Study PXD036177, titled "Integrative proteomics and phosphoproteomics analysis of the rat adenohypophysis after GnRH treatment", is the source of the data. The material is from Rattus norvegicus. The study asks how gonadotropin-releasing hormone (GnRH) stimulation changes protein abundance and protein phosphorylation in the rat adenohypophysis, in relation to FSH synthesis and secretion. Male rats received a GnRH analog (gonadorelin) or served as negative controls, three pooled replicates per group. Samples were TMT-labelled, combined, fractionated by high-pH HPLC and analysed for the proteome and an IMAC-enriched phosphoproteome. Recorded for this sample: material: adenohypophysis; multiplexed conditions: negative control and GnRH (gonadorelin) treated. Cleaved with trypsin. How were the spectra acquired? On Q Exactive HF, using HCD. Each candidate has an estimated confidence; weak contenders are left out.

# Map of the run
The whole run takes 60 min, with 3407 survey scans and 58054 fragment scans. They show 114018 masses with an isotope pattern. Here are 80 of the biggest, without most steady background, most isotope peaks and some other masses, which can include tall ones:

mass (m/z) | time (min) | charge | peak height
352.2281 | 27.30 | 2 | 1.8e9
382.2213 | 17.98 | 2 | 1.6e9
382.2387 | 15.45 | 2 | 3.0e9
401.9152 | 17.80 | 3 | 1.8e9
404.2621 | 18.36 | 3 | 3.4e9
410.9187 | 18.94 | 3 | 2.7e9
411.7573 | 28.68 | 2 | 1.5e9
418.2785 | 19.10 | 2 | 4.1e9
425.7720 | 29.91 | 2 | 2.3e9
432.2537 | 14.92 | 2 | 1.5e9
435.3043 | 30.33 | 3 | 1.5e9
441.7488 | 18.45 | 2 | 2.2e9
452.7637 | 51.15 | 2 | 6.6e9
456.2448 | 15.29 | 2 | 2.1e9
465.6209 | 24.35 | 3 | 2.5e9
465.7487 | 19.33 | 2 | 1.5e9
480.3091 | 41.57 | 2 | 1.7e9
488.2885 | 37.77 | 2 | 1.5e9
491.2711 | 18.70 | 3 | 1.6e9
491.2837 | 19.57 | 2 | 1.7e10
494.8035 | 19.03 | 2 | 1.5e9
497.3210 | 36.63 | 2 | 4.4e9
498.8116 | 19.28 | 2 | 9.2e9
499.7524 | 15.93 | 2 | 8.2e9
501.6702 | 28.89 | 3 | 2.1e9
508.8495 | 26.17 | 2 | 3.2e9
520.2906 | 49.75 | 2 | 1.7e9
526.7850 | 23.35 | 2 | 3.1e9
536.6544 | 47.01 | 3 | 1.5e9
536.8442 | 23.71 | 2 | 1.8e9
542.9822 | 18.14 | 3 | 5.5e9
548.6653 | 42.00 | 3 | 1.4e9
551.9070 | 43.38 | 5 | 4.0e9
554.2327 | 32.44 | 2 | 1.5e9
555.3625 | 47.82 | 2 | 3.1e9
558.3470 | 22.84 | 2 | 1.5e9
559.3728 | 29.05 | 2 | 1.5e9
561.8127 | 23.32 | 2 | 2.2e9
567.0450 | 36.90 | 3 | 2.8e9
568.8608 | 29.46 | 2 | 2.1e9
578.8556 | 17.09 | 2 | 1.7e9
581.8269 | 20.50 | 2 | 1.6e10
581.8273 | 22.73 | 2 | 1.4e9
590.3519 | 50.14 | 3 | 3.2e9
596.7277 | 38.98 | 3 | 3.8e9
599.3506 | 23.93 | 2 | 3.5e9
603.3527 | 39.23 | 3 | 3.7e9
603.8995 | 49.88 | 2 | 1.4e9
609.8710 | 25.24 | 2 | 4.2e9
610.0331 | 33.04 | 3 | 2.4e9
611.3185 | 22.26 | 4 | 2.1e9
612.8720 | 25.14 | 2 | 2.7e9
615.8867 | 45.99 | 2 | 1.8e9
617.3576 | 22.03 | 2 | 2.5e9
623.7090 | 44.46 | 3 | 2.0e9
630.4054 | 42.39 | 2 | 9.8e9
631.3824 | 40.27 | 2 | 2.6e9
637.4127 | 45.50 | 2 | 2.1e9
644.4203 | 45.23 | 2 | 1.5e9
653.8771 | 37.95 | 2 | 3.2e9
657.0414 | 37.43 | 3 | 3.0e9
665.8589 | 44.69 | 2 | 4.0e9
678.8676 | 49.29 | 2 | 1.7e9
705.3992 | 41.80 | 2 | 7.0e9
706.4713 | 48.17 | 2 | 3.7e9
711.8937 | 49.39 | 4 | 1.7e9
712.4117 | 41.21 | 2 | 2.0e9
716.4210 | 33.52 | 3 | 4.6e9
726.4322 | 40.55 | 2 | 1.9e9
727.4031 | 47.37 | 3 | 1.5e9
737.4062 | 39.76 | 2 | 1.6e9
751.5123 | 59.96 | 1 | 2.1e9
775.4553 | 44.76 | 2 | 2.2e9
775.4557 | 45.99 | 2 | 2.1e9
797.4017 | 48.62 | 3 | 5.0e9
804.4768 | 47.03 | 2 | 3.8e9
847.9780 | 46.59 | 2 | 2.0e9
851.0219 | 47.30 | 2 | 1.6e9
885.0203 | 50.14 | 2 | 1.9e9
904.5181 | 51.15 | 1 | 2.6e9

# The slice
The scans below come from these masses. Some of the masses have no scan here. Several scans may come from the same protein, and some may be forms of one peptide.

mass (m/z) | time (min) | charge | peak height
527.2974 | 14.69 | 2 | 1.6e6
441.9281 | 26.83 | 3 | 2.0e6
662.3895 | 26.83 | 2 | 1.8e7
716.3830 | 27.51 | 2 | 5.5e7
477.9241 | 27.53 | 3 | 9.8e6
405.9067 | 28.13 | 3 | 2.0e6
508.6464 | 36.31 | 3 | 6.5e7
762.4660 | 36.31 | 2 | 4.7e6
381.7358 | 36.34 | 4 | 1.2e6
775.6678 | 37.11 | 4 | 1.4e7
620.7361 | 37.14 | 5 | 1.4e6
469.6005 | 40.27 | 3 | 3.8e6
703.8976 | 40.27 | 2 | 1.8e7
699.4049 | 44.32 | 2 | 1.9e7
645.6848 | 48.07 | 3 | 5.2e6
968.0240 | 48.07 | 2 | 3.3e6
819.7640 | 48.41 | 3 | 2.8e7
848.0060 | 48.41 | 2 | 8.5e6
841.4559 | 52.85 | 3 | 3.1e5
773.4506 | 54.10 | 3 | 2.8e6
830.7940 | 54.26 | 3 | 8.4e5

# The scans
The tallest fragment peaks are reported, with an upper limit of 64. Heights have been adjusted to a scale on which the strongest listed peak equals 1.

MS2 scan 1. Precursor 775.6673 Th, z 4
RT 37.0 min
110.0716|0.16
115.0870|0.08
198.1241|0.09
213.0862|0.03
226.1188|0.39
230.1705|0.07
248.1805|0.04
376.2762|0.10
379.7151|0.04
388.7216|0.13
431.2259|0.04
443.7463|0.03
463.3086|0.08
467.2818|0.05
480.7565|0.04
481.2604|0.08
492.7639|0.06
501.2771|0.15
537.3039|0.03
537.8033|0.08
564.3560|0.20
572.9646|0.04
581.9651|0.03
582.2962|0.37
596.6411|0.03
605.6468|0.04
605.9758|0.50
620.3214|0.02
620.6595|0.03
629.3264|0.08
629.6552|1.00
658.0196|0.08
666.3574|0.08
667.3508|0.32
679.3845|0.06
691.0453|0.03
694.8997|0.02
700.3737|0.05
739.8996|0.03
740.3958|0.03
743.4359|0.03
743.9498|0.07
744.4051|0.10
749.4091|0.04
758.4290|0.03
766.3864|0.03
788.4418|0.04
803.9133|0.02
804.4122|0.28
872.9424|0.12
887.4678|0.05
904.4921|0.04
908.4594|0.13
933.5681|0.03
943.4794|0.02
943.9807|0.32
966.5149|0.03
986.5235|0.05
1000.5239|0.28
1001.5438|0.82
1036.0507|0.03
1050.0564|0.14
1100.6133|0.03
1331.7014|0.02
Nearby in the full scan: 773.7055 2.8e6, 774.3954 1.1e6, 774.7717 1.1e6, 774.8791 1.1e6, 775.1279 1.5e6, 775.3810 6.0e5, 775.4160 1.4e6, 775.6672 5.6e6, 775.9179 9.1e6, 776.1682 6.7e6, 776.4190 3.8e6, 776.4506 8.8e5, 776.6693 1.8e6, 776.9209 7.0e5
Assignment: (+229.16)-MQSK(+229.16)PGEDFEHAALVPQPDTSK(+229.16)
Estimated confidence: confident
Also possible: -
Peaks accounted for: H immonium = 110.0716, internal-PQ-CO = 198.1241, internal-PD = 213.0862, internal-PQ = 226.1188, tag ion = 230.1705, y1 = 376.2762, y5-H2O++ = 379.7151, y5++ = 388.7216, y6-H2O++ = 443.7463, y2 = 463.3086, b4++ = 467.2818, y7-NH3++ = 492.7639, y7++ = 501.2771, y3 = 564.3560, b11+++ = 582.2962, b12+++ = 605.9758, b13+++ = 629.6552, b8++ = 666.3574, b14+++ = 667.3508, y4 = 679.3845, b15+++ = 700.3737, y5-H2O = 758.4290, b10++ = 804.4122, b11++ = 872.9424, y6-NH3 = 887.4678, y6 = 904.4921, b12++ = 908.4594, b4 = 933.5681, b13++ = 943.9807, b14++ = 1000.5239, y7 = 1001.5438, b15++ = 1050.0564, y8 = 1100.6133, b8 = 1331.7014

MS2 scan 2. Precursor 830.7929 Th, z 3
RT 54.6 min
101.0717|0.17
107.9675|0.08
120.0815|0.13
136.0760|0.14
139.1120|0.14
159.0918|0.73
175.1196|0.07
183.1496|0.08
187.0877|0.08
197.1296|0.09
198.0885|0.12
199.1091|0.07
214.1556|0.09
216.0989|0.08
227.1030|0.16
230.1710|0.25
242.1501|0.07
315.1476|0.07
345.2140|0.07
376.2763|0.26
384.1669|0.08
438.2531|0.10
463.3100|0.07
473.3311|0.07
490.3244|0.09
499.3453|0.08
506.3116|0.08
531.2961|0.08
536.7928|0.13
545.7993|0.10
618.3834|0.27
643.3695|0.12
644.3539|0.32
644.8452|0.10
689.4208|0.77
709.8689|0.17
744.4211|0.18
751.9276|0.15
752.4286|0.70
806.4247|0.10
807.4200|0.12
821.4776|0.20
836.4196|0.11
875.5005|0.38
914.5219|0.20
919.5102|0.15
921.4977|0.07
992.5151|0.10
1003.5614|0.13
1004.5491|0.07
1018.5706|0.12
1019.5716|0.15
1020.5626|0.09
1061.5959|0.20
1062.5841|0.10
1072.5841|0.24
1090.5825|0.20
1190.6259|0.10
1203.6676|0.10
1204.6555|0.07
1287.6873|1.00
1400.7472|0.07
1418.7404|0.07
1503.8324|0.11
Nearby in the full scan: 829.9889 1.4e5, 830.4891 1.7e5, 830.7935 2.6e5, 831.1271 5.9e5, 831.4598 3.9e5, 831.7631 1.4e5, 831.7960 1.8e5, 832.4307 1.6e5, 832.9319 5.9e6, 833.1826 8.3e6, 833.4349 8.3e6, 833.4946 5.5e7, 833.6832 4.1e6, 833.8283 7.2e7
Assignment: (+229.16)-FIQAWQSLPEFGITHFIAR
Estimated confidence: confident
Also possible: -
Peaks accounted for: Q immonium = 101.0717, F immonium = 120.0815, W immonium = 159.0918, y1 = 175.1196, internal-QS-H2O = 198.0885, internal-PE-CO = 199.1091, internal-IQ-CO = 214.1556, internal-QS = 216.0989, internal-PE = 227.1030, tag ion = 230.1710, internal-IQ = 242.1501, internal-WQ = 315.1476, b2 = 490.3244, y4 = 506.3116, y9++ = 531.2961, b3 = 618.3834, y5 = 643.3695, y11++ = 644.3539, b4 = 689.4208, y6 = 744.4211, b5 = 875.5005, y8 = 914.5219, y17-NH3++ = 992.5151, b6 = 1003.5614, y9 = 1061.5959, b7-H2O = 1072.5841, b7 = 1090.5825, y10 = 1190.6259, b8 = 1203.6676, y11 = 1287.6873

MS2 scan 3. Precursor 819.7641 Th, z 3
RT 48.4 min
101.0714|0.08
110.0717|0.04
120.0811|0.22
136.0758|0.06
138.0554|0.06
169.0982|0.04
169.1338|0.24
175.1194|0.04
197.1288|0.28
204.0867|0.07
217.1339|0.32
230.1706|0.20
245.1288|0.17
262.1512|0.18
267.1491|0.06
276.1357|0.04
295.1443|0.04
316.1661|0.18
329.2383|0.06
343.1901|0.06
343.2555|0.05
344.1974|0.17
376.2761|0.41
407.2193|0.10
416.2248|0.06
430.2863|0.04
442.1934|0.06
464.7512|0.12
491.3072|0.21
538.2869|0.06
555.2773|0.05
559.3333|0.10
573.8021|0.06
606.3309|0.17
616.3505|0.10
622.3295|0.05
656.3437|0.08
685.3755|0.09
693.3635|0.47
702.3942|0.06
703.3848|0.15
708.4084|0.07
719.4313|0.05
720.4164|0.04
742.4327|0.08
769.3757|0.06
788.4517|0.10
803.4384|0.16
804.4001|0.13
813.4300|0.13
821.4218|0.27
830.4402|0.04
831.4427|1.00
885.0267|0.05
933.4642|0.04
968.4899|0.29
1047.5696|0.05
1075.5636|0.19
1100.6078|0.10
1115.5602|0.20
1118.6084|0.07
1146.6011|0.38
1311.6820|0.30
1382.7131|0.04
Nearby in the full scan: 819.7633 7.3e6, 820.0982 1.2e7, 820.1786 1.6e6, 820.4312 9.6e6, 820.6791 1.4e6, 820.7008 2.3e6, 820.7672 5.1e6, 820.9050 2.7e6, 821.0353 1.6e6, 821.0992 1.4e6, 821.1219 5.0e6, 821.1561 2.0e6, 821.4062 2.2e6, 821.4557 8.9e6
Assignment: (+229.16)-VTEGSQPFAPVFFQSDDK(+229.16)
Estimated confidence: confident
Also possible: -
Peaks accounted for: Q immonium = 101.0714, F immonium = 120.0811, internal-AP = 169.0982, internal-PV-CO = 169.1338, internal-PV = 197.1288, internal-PF-CO = 217.1339, tag ion = 230.1706, internal-PF = 245.1288, internal-FF-CO = 267.1491, internal-FQ = 276.1357, internal-FF = 295.1443, internal-PFA = 316.1661, b1 = 329.2383, internal-PVF = 344.1974, y1 = 376.2761, b2 = 430.2863, y2 = 491.3072, b3 = 559.3333, y3 = 606.3309, b4 = 616.3505, y9++ = 656.3437, b5-H2O = 685.3755, y4 = 693.3635, b5 = 703.3848, y5-NH3 = 804.4001, b6-H2O = 813.4300, y5 = 821.4218, b6 = 831.4427, y6 = 968.4899, a8 = 1047.5696, b8 = 1075.5636, y7 = 1115.5602, a9 = 1118.6084, b9 = 1146.6011, y9 = 1311.6820, y10 = 1382.7131

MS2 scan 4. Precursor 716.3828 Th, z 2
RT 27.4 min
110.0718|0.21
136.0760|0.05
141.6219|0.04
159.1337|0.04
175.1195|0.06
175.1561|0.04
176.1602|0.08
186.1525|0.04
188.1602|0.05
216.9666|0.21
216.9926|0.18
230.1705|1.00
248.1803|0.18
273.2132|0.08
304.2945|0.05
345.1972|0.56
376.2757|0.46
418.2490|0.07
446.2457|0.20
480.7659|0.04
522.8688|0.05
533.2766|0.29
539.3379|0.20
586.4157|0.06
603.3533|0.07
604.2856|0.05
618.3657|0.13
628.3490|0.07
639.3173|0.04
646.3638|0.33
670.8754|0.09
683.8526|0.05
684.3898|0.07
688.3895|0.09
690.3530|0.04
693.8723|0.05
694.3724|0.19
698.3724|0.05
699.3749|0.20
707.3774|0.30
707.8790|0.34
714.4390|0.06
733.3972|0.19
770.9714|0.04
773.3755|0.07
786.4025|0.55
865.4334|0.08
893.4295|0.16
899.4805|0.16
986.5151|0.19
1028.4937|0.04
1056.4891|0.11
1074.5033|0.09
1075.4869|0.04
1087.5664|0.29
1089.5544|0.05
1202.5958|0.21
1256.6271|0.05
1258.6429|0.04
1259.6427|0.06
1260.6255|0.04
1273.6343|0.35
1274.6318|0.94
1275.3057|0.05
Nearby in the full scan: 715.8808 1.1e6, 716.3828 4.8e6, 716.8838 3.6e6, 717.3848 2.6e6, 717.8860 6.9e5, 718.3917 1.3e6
Assignment: (+229.16)-DTSISC(+57.02)YK(+229.16)
Estimated confidence: confident
Also possible: -
Peaks accounted for: Y immonium = 136.0760, tag ion = 230.1705, b1 = 345.1972, y1 = 376.2757, a2 = 418.2490, b2 = 446.2457, b3 = 533.2766, y2 = 539.3379, a4 = 618.3657, b4-H2O = 628.3490, b4 = 646.3638, y3 = 699.3749, precursor-H2O++ = 707.3774, precursor-NH3++ = 707.8790, b5 = 733.3972, y4 = 786.4025, a6 = 865.4334, b6 = 893.4295, y5 = 899.4805, y6 = 986.5151, a7 = 1028.4937, b7 = 1056.4891, y7 = 1087.5664

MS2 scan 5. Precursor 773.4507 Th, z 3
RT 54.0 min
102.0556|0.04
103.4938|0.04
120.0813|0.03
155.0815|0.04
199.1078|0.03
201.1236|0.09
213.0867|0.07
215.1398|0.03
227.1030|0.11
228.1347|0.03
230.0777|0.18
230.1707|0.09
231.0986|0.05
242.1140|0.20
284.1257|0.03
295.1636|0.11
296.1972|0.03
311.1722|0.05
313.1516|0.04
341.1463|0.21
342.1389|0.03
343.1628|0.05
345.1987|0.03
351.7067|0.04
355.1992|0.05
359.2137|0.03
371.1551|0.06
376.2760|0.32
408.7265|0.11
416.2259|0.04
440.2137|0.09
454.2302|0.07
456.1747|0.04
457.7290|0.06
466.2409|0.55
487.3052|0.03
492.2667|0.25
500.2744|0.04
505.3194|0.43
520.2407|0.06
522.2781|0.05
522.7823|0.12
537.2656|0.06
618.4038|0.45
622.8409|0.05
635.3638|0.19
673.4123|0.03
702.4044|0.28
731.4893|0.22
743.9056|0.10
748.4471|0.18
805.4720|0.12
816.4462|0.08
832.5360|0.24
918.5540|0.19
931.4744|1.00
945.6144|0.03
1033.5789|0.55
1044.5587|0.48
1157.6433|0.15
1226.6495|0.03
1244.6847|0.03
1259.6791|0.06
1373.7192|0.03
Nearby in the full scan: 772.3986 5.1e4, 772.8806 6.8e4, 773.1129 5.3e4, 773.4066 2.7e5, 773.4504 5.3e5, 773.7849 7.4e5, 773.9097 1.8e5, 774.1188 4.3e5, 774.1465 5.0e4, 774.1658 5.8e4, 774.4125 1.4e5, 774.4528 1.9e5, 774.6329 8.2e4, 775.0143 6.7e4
Assignment: (+229.16)-EYLIGLDPENLTLLEK(+229.16)
Estimated confidence: confident
Also possible: -
Peaks accounted for: E immonium = 102.0556, tag ion = 230.1707, internal-PEN = 341.1463, b1 = 359.2137, y1 = 376.2760, internal-PENL = 454.2302, internal-DPEN = 456.1747, y2-H2O = 487.3052, y2 = 505.3194, b2 = 522.2781, y3 = 618.4038, b3 = 635.3638, y4 = 731.4893, b4 = 748.4471, b5 = 805.4720, y5 = 832.5360, b6 = 918.5540, y6 = 945.6144, b7 = 1033.5789, b9 = 1259.6791, b10 = 1373.7192

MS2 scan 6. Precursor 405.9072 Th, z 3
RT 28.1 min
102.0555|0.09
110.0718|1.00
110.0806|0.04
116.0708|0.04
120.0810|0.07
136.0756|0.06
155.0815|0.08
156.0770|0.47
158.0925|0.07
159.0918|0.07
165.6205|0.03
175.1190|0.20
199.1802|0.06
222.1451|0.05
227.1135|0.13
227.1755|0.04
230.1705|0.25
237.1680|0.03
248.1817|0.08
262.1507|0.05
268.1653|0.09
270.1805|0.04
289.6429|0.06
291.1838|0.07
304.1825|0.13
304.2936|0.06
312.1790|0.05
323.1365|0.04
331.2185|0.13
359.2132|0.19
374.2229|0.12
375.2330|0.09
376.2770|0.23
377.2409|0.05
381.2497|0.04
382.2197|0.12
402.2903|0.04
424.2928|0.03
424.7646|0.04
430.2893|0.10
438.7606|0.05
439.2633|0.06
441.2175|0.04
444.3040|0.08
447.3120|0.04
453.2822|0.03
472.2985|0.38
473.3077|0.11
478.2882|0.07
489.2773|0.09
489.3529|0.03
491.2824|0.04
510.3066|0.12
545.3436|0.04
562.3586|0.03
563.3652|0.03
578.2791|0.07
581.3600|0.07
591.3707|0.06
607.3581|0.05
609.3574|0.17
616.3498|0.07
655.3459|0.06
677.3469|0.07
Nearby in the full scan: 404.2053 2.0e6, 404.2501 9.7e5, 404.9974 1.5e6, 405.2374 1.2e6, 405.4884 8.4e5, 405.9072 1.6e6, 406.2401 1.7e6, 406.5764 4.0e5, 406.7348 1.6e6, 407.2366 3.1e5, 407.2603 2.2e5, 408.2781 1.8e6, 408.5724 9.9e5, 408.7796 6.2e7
Assignment: (+229.16)-ELHPGLLAH
Estimated confidence: confident
Also possible: -
Peaks accounted for: E immonium = 102.0555, H immonium = 110.0718, internal-PG = 155.0815, y1 = 156.0770, internal-LL-CO = 199.1802, y2 = 227.1135, internal-LL = 227.1755, tag ion = 230.1705, internal-PGL = 268.1653, y6++ = 304.1825, a1 = 331.2185, b1 = 359.2132, internal-PGLL = 381.2497, b5++ = 382.2197, b6++ = 438.7606, b6++ 13C = 439.2633, a2 = 444.3040, y4 = 453.2822, b2 = 472.2985, y5 = 510.3066, a3 = 581.3600, y6 = 607.3581, b3 = 609.3574

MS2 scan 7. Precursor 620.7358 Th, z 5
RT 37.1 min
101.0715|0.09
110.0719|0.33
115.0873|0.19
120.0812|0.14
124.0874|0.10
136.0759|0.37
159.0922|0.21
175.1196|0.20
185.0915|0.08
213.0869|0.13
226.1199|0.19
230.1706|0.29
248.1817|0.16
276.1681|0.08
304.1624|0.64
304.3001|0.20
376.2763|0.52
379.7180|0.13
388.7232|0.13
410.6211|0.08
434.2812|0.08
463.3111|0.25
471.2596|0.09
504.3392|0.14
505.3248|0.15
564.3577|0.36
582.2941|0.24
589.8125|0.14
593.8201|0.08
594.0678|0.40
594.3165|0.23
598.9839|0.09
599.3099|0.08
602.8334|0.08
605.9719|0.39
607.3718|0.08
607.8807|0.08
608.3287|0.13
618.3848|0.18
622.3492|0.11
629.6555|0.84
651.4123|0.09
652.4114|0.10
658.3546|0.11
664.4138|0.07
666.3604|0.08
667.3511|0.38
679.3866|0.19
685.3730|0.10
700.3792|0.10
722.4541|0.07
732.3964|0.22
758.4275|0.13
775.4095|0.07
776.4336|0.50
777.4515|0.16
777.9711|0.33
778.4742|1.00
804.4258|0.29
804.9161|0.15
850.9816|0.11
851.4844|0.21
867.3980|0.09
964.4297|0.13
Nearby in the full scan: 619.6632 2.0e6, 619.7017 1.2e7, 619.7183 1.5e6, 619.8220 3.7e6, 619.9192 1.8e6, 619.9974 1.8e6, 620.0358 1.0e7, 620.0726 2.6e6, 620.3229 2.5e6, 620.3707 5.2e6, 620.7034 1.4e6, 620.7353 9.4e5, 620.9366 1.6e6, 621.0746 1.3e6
The same neutral mass as scan 1, in a different charge state and at about the same time. Recurring here: scan 1's b13+++, b14+++, b15+++, y1, y2, y3, y4 and y5++.
Assignment: (+229.16)-MQSK(+229.16)PGEDFEHAALVPQPDTSK(+229.16)
Estimated confidence: confident
Also possible: -
Peaks accounted for: Q immonium = 101.0715, H immonium = 110.0719, F immonium = 120.0812, tag ion = 230.1706, y1 = 376.2763, y5-H2O++ = 379.7180, y5++ = 388.7232, y2 = 463.3111, b2-H2O = 471.2596, y3 = 564.3577, b11+++ = 582.2941, b12+++ = 605.9719, b13+++ = 629.6555, b8++ = 666.3604, b14+++ = 667.3511, y4 = 679.3866, b15+++ = 700.3792, y5-H2O = 758.4275, b17+++ = 775.4095, y5 = 776.4336, b10++ = 804.4258

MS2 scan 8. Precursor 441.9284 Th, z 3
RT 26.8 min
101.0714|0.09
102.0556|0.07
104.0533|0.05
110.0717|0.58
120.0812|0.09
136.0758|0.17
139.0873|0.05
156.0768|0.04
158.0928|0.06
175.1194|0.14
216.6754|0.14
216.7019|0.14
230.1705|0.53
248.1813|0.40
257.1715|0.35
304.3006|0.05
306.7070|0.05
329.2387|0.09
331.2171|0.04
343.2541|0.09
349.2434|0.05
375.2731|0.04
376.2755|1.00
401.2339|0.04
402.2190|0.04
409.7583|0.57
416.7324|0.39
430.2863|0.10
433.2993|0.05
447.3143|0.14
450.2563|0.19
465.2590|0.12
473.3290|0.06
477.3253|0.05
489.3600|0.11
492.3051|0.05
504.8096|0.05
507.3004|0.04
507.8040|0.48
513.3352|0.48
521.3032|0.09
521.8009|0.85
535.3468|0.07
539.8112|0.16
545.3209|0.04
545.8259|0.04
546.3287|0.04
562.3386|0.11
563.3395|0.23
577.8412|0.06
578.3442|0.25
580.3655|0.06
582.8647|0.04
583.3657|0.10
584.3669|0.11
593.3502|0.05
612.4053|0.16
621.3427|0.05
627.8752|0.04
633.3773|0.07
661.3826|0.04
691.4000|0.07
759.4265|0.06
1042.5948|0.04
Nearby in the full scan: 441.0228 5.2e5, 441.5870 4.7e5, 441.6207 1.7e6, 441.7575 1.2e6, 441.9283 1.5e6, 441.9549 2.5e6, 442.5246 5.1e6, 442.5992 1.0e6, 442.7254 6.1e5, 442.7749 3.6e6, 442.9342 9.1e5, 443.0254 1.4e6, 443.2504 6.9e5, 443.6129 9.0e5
Assignment: (+229.16)-YGIQADAK(+229.16)
Estimated confidence: confident
Also possible: -
Peaks accounted for: Q immonium = 101.0714, Y immonium = 136.0758, tag ion = 230.1705, y1 = 376.2755, y2-NH3 = 430.2863, y2 = 447.3143, b2 = 450.2563, a3 = 535.3468, b3-H2O = 545.3209, y3 = 562.3386, b3 = 563.3395, y4 = 633.3773, b4 = 691.4000

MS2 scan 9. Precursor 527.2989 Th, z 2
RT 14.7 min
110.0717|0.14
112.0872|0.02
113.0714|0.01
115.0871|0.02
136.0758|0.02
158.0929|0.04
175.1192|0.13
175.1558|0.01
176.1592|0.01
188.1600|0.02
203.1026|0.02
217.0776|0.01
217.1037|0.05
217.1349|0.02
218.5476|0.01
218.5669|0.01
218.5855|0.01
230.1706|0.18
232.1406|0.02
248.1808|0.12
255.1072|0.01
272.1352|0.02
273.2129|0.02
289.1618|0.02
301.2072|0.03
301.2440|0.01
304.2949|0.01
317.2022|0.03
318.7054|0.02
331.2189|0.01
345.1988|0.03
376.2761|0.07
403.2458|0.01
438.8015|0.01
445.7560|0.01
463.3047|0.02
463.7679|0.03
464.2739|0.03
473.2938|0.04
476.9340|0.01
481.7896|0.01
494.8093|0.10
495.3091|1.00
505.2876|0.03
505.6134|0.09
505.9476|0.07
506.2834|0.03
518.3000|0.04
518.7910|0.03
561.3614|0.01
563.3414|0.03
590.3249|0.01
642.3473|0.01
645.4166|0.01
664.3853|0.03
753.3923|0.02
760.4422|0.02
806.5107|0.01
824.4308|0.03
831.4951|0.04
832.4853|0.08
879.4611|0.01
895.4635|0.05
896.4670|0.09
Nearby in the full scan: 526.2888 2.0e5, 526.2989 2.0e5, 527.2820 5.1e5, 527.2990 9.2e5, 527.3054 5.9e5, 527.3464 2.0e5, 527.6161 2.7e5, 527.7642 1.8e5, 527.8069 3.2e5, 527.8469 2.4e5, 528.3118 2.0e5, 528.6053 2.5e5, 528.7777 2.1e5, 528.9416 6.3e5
Assignment: (+229.16)-AYVTTNR
Estimated confidence: confident
Also possible: -
Peaks accounted for: R-NH3 immonium = 112.0872, Y immonium = 136.0758, y1-NH3 = 158.0929, y1 = 175.1192, tag ion = 230.1706, y2-NH3 = 272.1352, a1 = 273.2129, y2 = 289.1618, b1 = 301.2072, b2 = 464.2739, precursor-H2O++ = 518.3000, precursor-NH3++ = 518.7910, b3 = 563.3414, y5 = 590.3249, b4 = 664.3853, y6 = 753.3923

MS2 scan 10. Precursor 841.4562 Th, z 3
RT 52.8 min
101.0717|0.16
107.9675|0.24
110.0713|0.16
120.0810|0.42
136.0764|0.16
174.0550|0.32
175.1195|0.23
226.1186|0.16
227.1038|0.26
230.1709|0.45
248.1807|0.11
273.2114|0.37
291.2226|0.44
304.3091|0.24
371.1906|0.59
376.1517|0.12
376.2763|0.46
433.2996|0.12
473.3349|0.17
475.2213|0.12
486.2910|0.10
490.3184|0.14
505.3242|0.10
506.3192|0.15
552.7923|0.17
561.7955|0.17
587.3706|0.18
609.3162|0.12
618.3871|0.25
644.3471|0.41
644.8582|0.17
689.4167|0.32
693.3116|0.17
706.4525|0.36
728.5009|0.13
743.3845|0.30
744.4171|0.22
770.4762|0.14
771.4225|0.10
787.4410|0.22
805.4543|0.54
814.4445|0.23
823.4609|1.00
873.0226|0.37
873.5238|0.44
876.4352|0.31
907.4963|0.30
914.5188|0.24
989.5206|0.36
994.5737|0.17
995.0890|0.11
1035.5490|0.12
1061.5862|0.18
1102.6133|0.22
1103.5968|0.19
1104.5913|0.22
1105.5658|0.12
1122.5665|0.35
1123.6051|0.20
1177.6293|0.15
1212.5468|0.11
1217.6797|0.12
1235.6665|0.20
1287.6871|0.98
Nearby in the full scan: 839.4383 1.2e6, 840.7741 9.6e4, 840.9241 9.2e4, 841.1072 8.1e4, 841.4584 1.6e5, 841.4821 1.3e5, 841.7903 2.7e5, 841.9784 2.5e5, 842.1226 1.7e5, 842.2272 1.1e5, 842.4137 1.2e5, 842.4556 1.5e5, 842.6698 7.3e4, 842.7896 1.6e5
Compared with scan 2, the neutral mass is about 31.99 Da heavier. Shared peaks include scan 2's b3, b4, y1, y6, y8, y9, y11 and y11++. Moved by the same mass: scan 2's b5 to 907.4963, b6 to 1035.5490, b7 to 1122.5665, b8 to 1235.6665.
Assignment: (+229.16)-FIQAW(+31.99)QSLPEFGITHFIAR
Estimated confidence: probable
Also possible: -
Peaks accounted for: Q immonium = 101.0717, H immonium = 110.0713, F immonium = 120.0810, y1 = 175.1195, tag ion = 230.1709, b2 = 490.3184, b3 = 618.3871, y11++ = 644.3471, b4 = 689.4167, y6 = 744.4171, b5 = 907.4963, y8 = 914.5188, b6 = 1035.5490, y9 = 1061.5862, b7-NH3 = 1105.5658, b7 = 1122.5665, b8 = 1235.6665, y11 = 1287.6871

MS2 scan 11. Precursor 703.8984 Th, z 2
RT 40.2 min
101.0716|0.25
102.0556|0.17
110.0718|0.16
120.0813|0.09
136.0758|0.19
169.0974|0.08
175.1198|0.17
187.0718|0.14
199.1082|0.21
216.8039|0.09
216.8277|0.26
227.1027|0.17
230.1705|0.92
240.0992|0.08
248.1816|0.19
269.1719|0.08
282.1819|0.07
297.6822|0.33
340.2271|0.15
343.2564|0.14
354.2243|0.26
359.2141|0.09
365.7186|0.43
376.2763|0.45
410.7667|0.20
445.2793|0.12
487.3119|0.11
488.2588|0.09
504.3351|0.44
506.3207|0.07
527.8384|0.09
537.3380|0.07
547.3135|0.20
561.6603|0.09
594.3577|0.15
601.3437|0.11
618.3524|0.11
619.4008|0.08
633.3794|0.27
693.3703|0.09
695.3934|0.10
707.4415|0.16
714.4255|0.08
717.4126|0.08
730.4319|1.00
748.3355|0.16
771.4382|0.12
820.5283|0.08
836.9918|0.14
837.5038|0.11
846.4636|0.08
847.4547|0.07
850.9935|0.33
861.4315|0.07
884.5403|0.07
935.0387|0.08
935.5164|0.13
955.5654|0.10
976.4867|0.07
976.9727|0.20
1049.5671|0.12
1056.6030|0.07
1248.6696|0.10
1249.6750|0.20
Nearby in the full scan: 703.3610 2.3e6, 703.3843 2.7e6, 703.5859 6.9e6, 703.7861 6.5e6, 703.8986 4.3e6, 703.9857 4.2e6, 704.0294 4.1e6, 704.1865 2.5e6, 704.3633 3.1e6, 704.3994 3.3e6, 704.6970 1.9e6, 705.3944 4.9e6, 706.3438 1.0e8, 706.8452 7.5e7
Assignment: (+229.16)-EELIGIAYNR
Estimated confidence: probable
Also possible: -
Peaks accounted for: E immonium = 102.0556, Y immonium = 136.0758, y1 = 175.1198, tag ion = 230.1705, b1 = 359.2141, b2 = 488.2588, b3 = 601.3437, y6 = 693.3703, precursor-NH3++ = 695.3934, b4 = 714.4255, b5 = 771.4382, b6 = 884.5403, b7 = 955.5654
Another precursor seems to contribute: (+229.16)-LGHGLLSGEYSK(+229.16)PALESGDGEQVPEQK(+229.16) (5+), giving y1 = 376.2763, y2 = 504.3351, b3 = 537.3380, b4 = 594.3577, y3 = 633.3794, b5 = 707.4415, y4 = 730.4319, b6 = 820.5283

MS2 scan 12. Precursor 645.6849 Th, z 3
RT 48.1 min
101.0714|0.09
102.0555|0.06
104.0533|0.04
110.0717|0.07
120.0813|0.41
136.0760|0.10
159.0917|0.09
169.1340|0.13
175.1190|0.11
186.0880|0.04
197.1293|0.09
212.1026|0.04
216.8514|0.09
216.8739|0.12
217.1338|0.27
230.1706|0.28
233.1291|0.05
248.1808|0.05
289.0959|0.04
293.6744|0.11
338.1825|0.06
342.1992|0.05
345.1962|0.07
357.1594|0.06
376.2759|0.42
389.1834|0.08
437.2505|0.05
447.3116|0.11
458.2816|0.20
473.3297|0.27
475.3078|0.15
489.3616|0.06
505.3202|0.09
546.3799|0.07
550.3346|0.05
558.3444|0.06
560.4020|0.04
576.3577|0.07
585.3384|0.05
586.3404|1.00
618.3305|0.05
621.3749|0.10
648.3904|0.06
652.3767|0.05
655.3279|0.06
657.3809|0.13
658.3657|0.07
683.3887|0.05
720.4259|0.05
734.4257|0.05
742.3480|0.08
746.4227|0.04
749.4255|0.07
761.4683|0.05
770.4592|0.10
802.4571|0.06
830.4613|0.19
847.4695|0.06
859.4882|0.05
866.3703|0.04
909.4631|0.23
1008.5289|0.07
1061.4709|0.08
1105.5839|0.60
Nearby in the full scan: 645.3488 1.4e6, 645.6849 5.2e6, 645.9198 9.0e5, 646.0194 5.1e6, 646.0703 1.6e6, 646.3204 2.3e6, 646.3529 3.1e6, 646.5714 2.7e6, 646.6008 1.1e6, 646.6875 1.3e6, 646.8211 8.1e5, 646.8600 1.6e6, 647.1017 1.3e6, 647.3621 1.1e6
Assignment: (+229.16)-DLQPFPVC(+57.02)QALVYR
Estimated confidence: confident
Also possible: -
Peaks accounted for: Q immonium = 101.0714, F immonium = 120.0813, Y immonium = 136.0760, internal-PV-CO = 169.1340, y1 = 175.1190, internal-PV = 197.1293, tag ion = 230.1706, internal-C(+57.02)Q = 289.0959, y2 = 338.1825, b1 = 345.1962, internal-PVC(+57.02) = 357.1594, y3 = 437.2505, b2 = 458.2816, y4 = 550.3346, a3 = 558.3444, b3 = 586.3404, y5 = 621.3749, b4 = 683.3887, y6 = 749.4255, b5 = 830.4613, y7 = 909.4631, y8 = 1008.5289, y9 = 1105.5839

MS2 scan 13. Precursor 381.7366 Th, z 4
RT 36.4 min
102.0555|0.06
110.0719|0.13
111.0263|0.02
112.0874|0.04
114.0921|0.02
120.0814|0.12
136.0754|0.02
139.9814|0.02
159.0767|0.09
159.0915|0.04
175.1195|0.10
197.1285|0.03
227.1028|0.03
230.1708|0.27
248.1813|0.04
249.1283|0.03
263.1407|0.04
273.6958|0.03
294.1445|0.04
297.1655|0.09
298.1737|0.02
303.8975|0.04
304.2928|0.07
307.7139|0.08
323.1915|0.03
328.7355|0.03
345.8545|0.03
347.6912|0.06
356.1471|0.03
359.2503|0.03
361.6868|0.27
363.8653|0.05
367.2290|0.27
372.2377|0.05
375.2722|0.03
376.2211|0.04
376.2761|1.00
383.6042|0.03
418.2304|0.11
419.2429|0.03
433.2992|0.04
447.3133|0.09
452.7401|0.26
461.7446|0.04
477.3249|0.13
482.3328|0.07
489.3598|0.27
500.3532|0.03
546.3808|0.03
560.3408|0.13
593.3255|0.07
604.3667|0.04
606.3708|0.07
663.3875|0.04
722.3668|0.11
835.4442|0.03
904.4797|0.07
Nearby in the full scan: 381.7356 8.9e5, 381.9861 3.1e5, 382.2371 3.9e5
Assignment: (+229.16)-HPEELSLLK(+229.16)
Estimated confidence: confident
Also possible: -
Peaks accounted for: E immonium = 102.0555, H immonium = 110.0719, internal-PE = 227.1028, tag ion = 230.1708, b3++ = 297.1655, internal-PEE = 356.1471, y1-NH3 = 359.2503, b4++ = 361.6868, b1 = 367.2290, y1 = 376.2761, b5++ = 418.2304, b6-H2O++ = 452.7401, b6++ = 461.7446, y2 = 489.3598, b3 = 593.3255, b4 = 722.3668, b5 = 835.4442, b6-H2O = 904.4797

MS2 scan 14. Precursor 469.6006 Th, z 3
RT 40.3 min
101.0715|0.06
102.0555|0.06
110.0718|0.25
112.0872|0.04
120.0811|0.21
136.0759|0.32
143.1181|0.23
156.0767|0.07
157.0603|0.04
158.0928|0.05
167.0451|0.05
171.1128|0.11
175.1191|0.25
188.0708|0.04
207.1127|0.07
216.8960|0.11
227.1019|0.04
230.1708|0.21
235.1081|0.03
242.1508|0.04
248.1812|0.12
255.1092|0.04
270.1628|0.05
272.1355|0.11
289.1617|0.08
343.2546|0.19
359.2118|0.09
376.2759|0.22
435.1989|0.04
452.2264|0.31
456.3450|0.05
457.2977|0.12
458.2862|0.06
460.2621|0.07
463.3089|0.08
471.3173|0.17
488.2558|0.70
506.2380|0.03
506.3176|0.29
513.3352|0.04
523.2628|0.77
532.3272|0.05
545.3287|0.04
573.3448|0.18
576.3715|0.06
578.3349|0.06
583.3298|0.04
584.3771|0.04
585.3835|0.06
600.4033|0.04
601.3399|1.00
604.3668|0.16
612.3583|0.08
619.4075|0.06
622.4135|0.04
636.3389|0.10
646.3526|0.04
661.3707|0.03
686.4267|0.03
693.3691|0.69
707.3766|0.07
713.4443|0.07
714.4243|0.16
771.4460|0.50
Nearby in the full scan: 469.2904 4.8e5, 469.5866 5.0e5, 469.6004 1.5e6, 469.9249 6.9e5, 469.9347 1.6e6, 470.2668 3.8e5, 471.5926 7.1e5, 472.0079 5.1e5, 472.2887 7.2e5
Same neutral mass as scan 11, at another charge and at about the same time. Shared peaks include scan 11's b1, b2, b3, b4, b5, y1 and y6.
Assignment: (+229.16)-EELIGIAYNR
Estimated confidence: confident
Also possible: -
Peaks accounted for: E immonium = 102.0555, R-NH3 immonium = 112.0872, Y immonium = 136.0759, internal-IG-CO = 143.1181, y1-NH3 = 158.0928, internal-IG = 171.1128, y1 = 175.1191, internal-AY-CO = 207.1127, tag ion = 230.1708, internal-AY = 235.1081, internal-GIA = 242.1508, y2-NH3 = 272.1355, y2 = 289.1617, b1 = 359.2118, y3-NH3 = 435.1989, y3 = 452.2264, a2 = 460.2621, b2 = 488.2558, y4-NH3 = 506.2380, y4 = 523.2628, a3 = 573.3448, b3-H2O = 583.3298, b3 = 601.3399, a4 = 686.4267, y6 = 693.3691, b4 = 714.4243, b5 = 771.4460

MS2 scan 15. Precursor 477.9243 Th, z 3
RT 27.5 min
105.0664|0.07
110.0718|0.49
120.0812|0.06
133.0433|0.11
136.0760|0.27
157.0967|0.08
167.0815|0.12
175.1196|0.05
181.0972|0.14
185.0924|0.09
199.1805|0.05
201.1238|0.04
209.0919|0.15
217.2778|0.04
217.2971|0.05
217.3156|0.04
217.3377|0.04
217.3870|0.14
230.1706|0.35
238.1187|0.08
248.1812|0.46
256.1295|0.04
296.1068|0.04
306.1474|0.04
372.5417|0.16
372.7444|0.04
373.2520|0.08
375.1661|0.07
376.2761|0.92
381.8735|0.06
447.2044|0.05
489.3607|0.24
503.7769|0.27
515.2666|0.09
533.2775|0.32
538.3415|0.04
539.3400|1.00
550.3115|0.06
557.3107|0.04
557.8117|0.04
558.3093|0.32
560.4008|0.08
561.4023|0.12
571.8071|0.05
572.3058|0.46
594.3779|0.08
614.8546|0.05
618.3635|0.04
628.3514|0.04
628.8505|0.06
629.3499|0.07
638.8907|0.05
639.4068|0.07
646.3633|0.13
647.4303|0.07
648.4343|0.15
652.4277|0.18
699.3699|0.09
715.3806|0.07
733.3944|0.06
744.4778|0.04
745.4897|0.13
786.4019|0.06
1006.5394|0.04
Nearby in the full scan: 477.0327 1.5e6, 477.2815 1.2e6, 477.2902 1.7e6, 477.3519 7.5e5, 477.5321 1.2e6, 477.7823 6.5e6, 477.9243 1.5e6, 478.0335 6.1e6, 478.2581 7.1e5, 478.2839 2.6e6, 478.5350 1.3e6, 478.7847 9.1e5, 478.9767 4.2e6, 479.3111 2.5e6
Same neutral mass as scan 4, in a different charge state and at about the same time. Recurring here: that scan's b3, b4, b5, y1, y2, y3 and y4.
Assignment: (+229.16)-DTSISC(+57.02)YK(+229.16)
Estimated confidence: confident
Also possible: -
Peaks accounted for: C(cam) immonium = 133.0433, Y immonium = 136.0760, tag ion = 230.1706, y1 = 376.2761, b3-H2O = 515.2666, b3 = 533.2775, y2 = 539.3400, a4 = 618.3635, b4-H2O = 628.3514, b4 = 646.3633, y3 = 699.3699, b5-H2O = 715.3806, b5 = 733.3944, y4 = 786.4019

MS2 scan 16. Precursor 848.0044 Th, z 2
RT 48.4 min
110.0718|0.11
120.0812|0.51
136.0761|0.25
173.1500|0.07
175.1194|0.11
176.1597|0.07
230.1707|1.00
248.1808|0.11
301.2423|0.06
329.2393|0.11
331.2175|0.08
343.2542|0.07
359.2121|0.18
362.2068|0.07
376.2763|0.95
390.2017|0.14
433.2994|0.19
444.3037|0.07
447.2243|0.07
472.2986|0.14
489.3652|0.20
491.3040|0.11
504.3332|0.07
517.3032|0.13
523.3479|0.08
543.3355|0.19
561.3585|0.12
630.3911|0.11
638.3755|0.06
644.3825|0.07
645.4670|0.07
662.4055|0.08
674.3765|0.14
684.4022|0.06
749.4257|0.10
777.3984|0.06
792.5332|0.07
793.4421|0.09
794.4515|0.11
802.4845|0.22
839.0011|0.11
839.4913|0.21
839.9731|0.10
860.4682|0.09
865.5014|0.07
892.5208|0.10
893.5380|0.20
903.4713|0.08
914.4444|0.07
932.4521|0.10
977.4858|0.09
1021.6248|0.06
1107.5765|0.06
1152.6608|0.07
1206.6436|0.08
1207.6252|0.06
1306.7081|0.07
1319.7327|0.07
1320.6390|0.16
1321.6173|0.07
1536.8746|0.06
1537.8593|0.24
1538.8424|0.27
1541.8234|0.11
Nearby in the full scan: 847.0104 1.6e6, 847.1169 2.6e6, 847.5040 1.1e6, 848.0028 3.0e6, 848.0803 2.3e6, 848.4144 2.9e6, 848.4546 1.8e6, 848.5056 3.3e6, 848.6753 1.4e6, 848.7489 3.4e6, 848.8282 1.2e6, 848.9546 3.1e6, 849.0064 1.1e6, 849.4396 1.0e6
Assignment: (+229.16)-ELAMQTFGVLK(+229.16)
Estimated confidence: confident
Also possible: -
Peaks accounted for: F immonium = 120.0812, tag ion = 230.1707, a1 = 331.2175, b1 = 359.2121, y1 = 376.2763, a2 = 444.3037, b2 = 472.2986, y2 = 489.3652, b3 = 543.3355, b4 = 674.3765, y5 = 792.5332, precursor-H2O++ = 839.0011, precursor-NH3++ = 839.4913, b6 = 903.4713, y7 = 1021.6248, b8 = 1107.5765, y8 = 1152.6608, b9 = 1206.6436, b10 = 1319.7327

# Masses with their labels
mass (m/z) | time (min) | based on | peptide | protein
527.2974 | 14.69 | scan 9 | (+229.16)-AYVTTNR | Acap3
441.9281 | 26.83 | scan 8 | (+229.16)-YGIQADAK(+229.16) | Fermt2
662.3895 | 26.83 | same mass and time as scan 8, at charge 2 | (+229.16)-YGIQADAK(+229.16) | Fermt2
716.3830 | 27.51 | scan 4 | (+229.16)-DTSISC(+57.02)YK(+229.16) | Fermt2
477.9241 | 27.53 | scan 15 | (+229.16)-DTSISC(+57.02)YK(+229.16) | Fermt2
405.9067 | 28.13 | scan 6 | (+229.16)-ELHPGLLAH | Acap3
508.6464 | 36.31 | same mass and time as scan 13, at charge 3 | (+229.16)-HPEELSLLK(+229.16) | Fermt2
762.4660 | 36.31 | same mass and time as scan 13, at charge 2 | (+229.16)-HPEELSLLK(+229.16) | Fermt2
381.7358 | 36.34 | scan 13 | (+229.16)-HPEELSLLK(+229.16) | Fermt2
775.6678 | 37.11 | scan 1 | (+229.16)-MQSK(+229.16)PGEDFEHAALVPQPDTSK(+229.16) | Map2
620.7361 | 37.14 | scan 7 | (+229.16)-MQSK(+229.16)PGEDFEHAALVPQPDTSK(+229.16) | Map2
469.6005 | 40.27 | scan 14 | (+229.16)-EELIGIAYNR | Fermt2
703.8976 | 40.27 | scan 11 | (+229.16)-EELIGIAYNR | Fermt2
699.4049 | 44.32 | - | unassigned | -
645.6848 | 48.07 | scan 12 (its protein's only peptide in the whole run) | (+229.16)-DLQPFPVC(+57.02)QALVYR | Bop1 (rests on one peptide)
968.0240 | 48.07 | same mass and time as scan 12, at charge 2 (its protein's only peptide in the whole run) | (+229.16)-DLQPFPVC(+57.02)QALVYR | Bop1 (rests on one peptide)
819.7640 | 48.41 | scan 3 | (+229.16)-VTEGSQPFAPVFFQSDDK(+229.16) | Map2
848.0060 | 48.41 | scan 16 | (+229.16)-ELAMQTFGVLK(+229.16) | Ddx18
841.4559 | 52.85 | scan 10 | (+229.16)-FIQAW(+31.99)QSLPEFGITHFIAR | Fermt2
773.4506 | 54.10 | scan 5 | (+229.16)-EYLIGLDPENLTLLEK(+229.16) | Crot
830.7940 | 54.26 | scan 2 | (+229.16)-FIQAWQSLPEFGITHFIAR | Fermt2

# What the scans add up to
- Scans 1, 3 and 7: 2 peptides of Microtubule-associated protein 2 (Map2, P15146). These scans cover residues 184-205 and 334-351 of its 1861 residues.
- Scans 2, 4, 8, 10, 11, 13, 14 and 15: 5 peptides of FERM domain containing kindlin 2 (Fermt2, A0A8I6G699). These scans cover residues 318-325, 370-378, 648-655, 805-823 and 830-839 of its 927 residues.
- Scans 6 and 9: 2 peptides of Arf-GAP with coiled-coil, ANK repeat and PH domain-containing protein (Acap3, A0A8I6A5L6). These scans cover residues 49-55 and 663-671 of its 910 residues.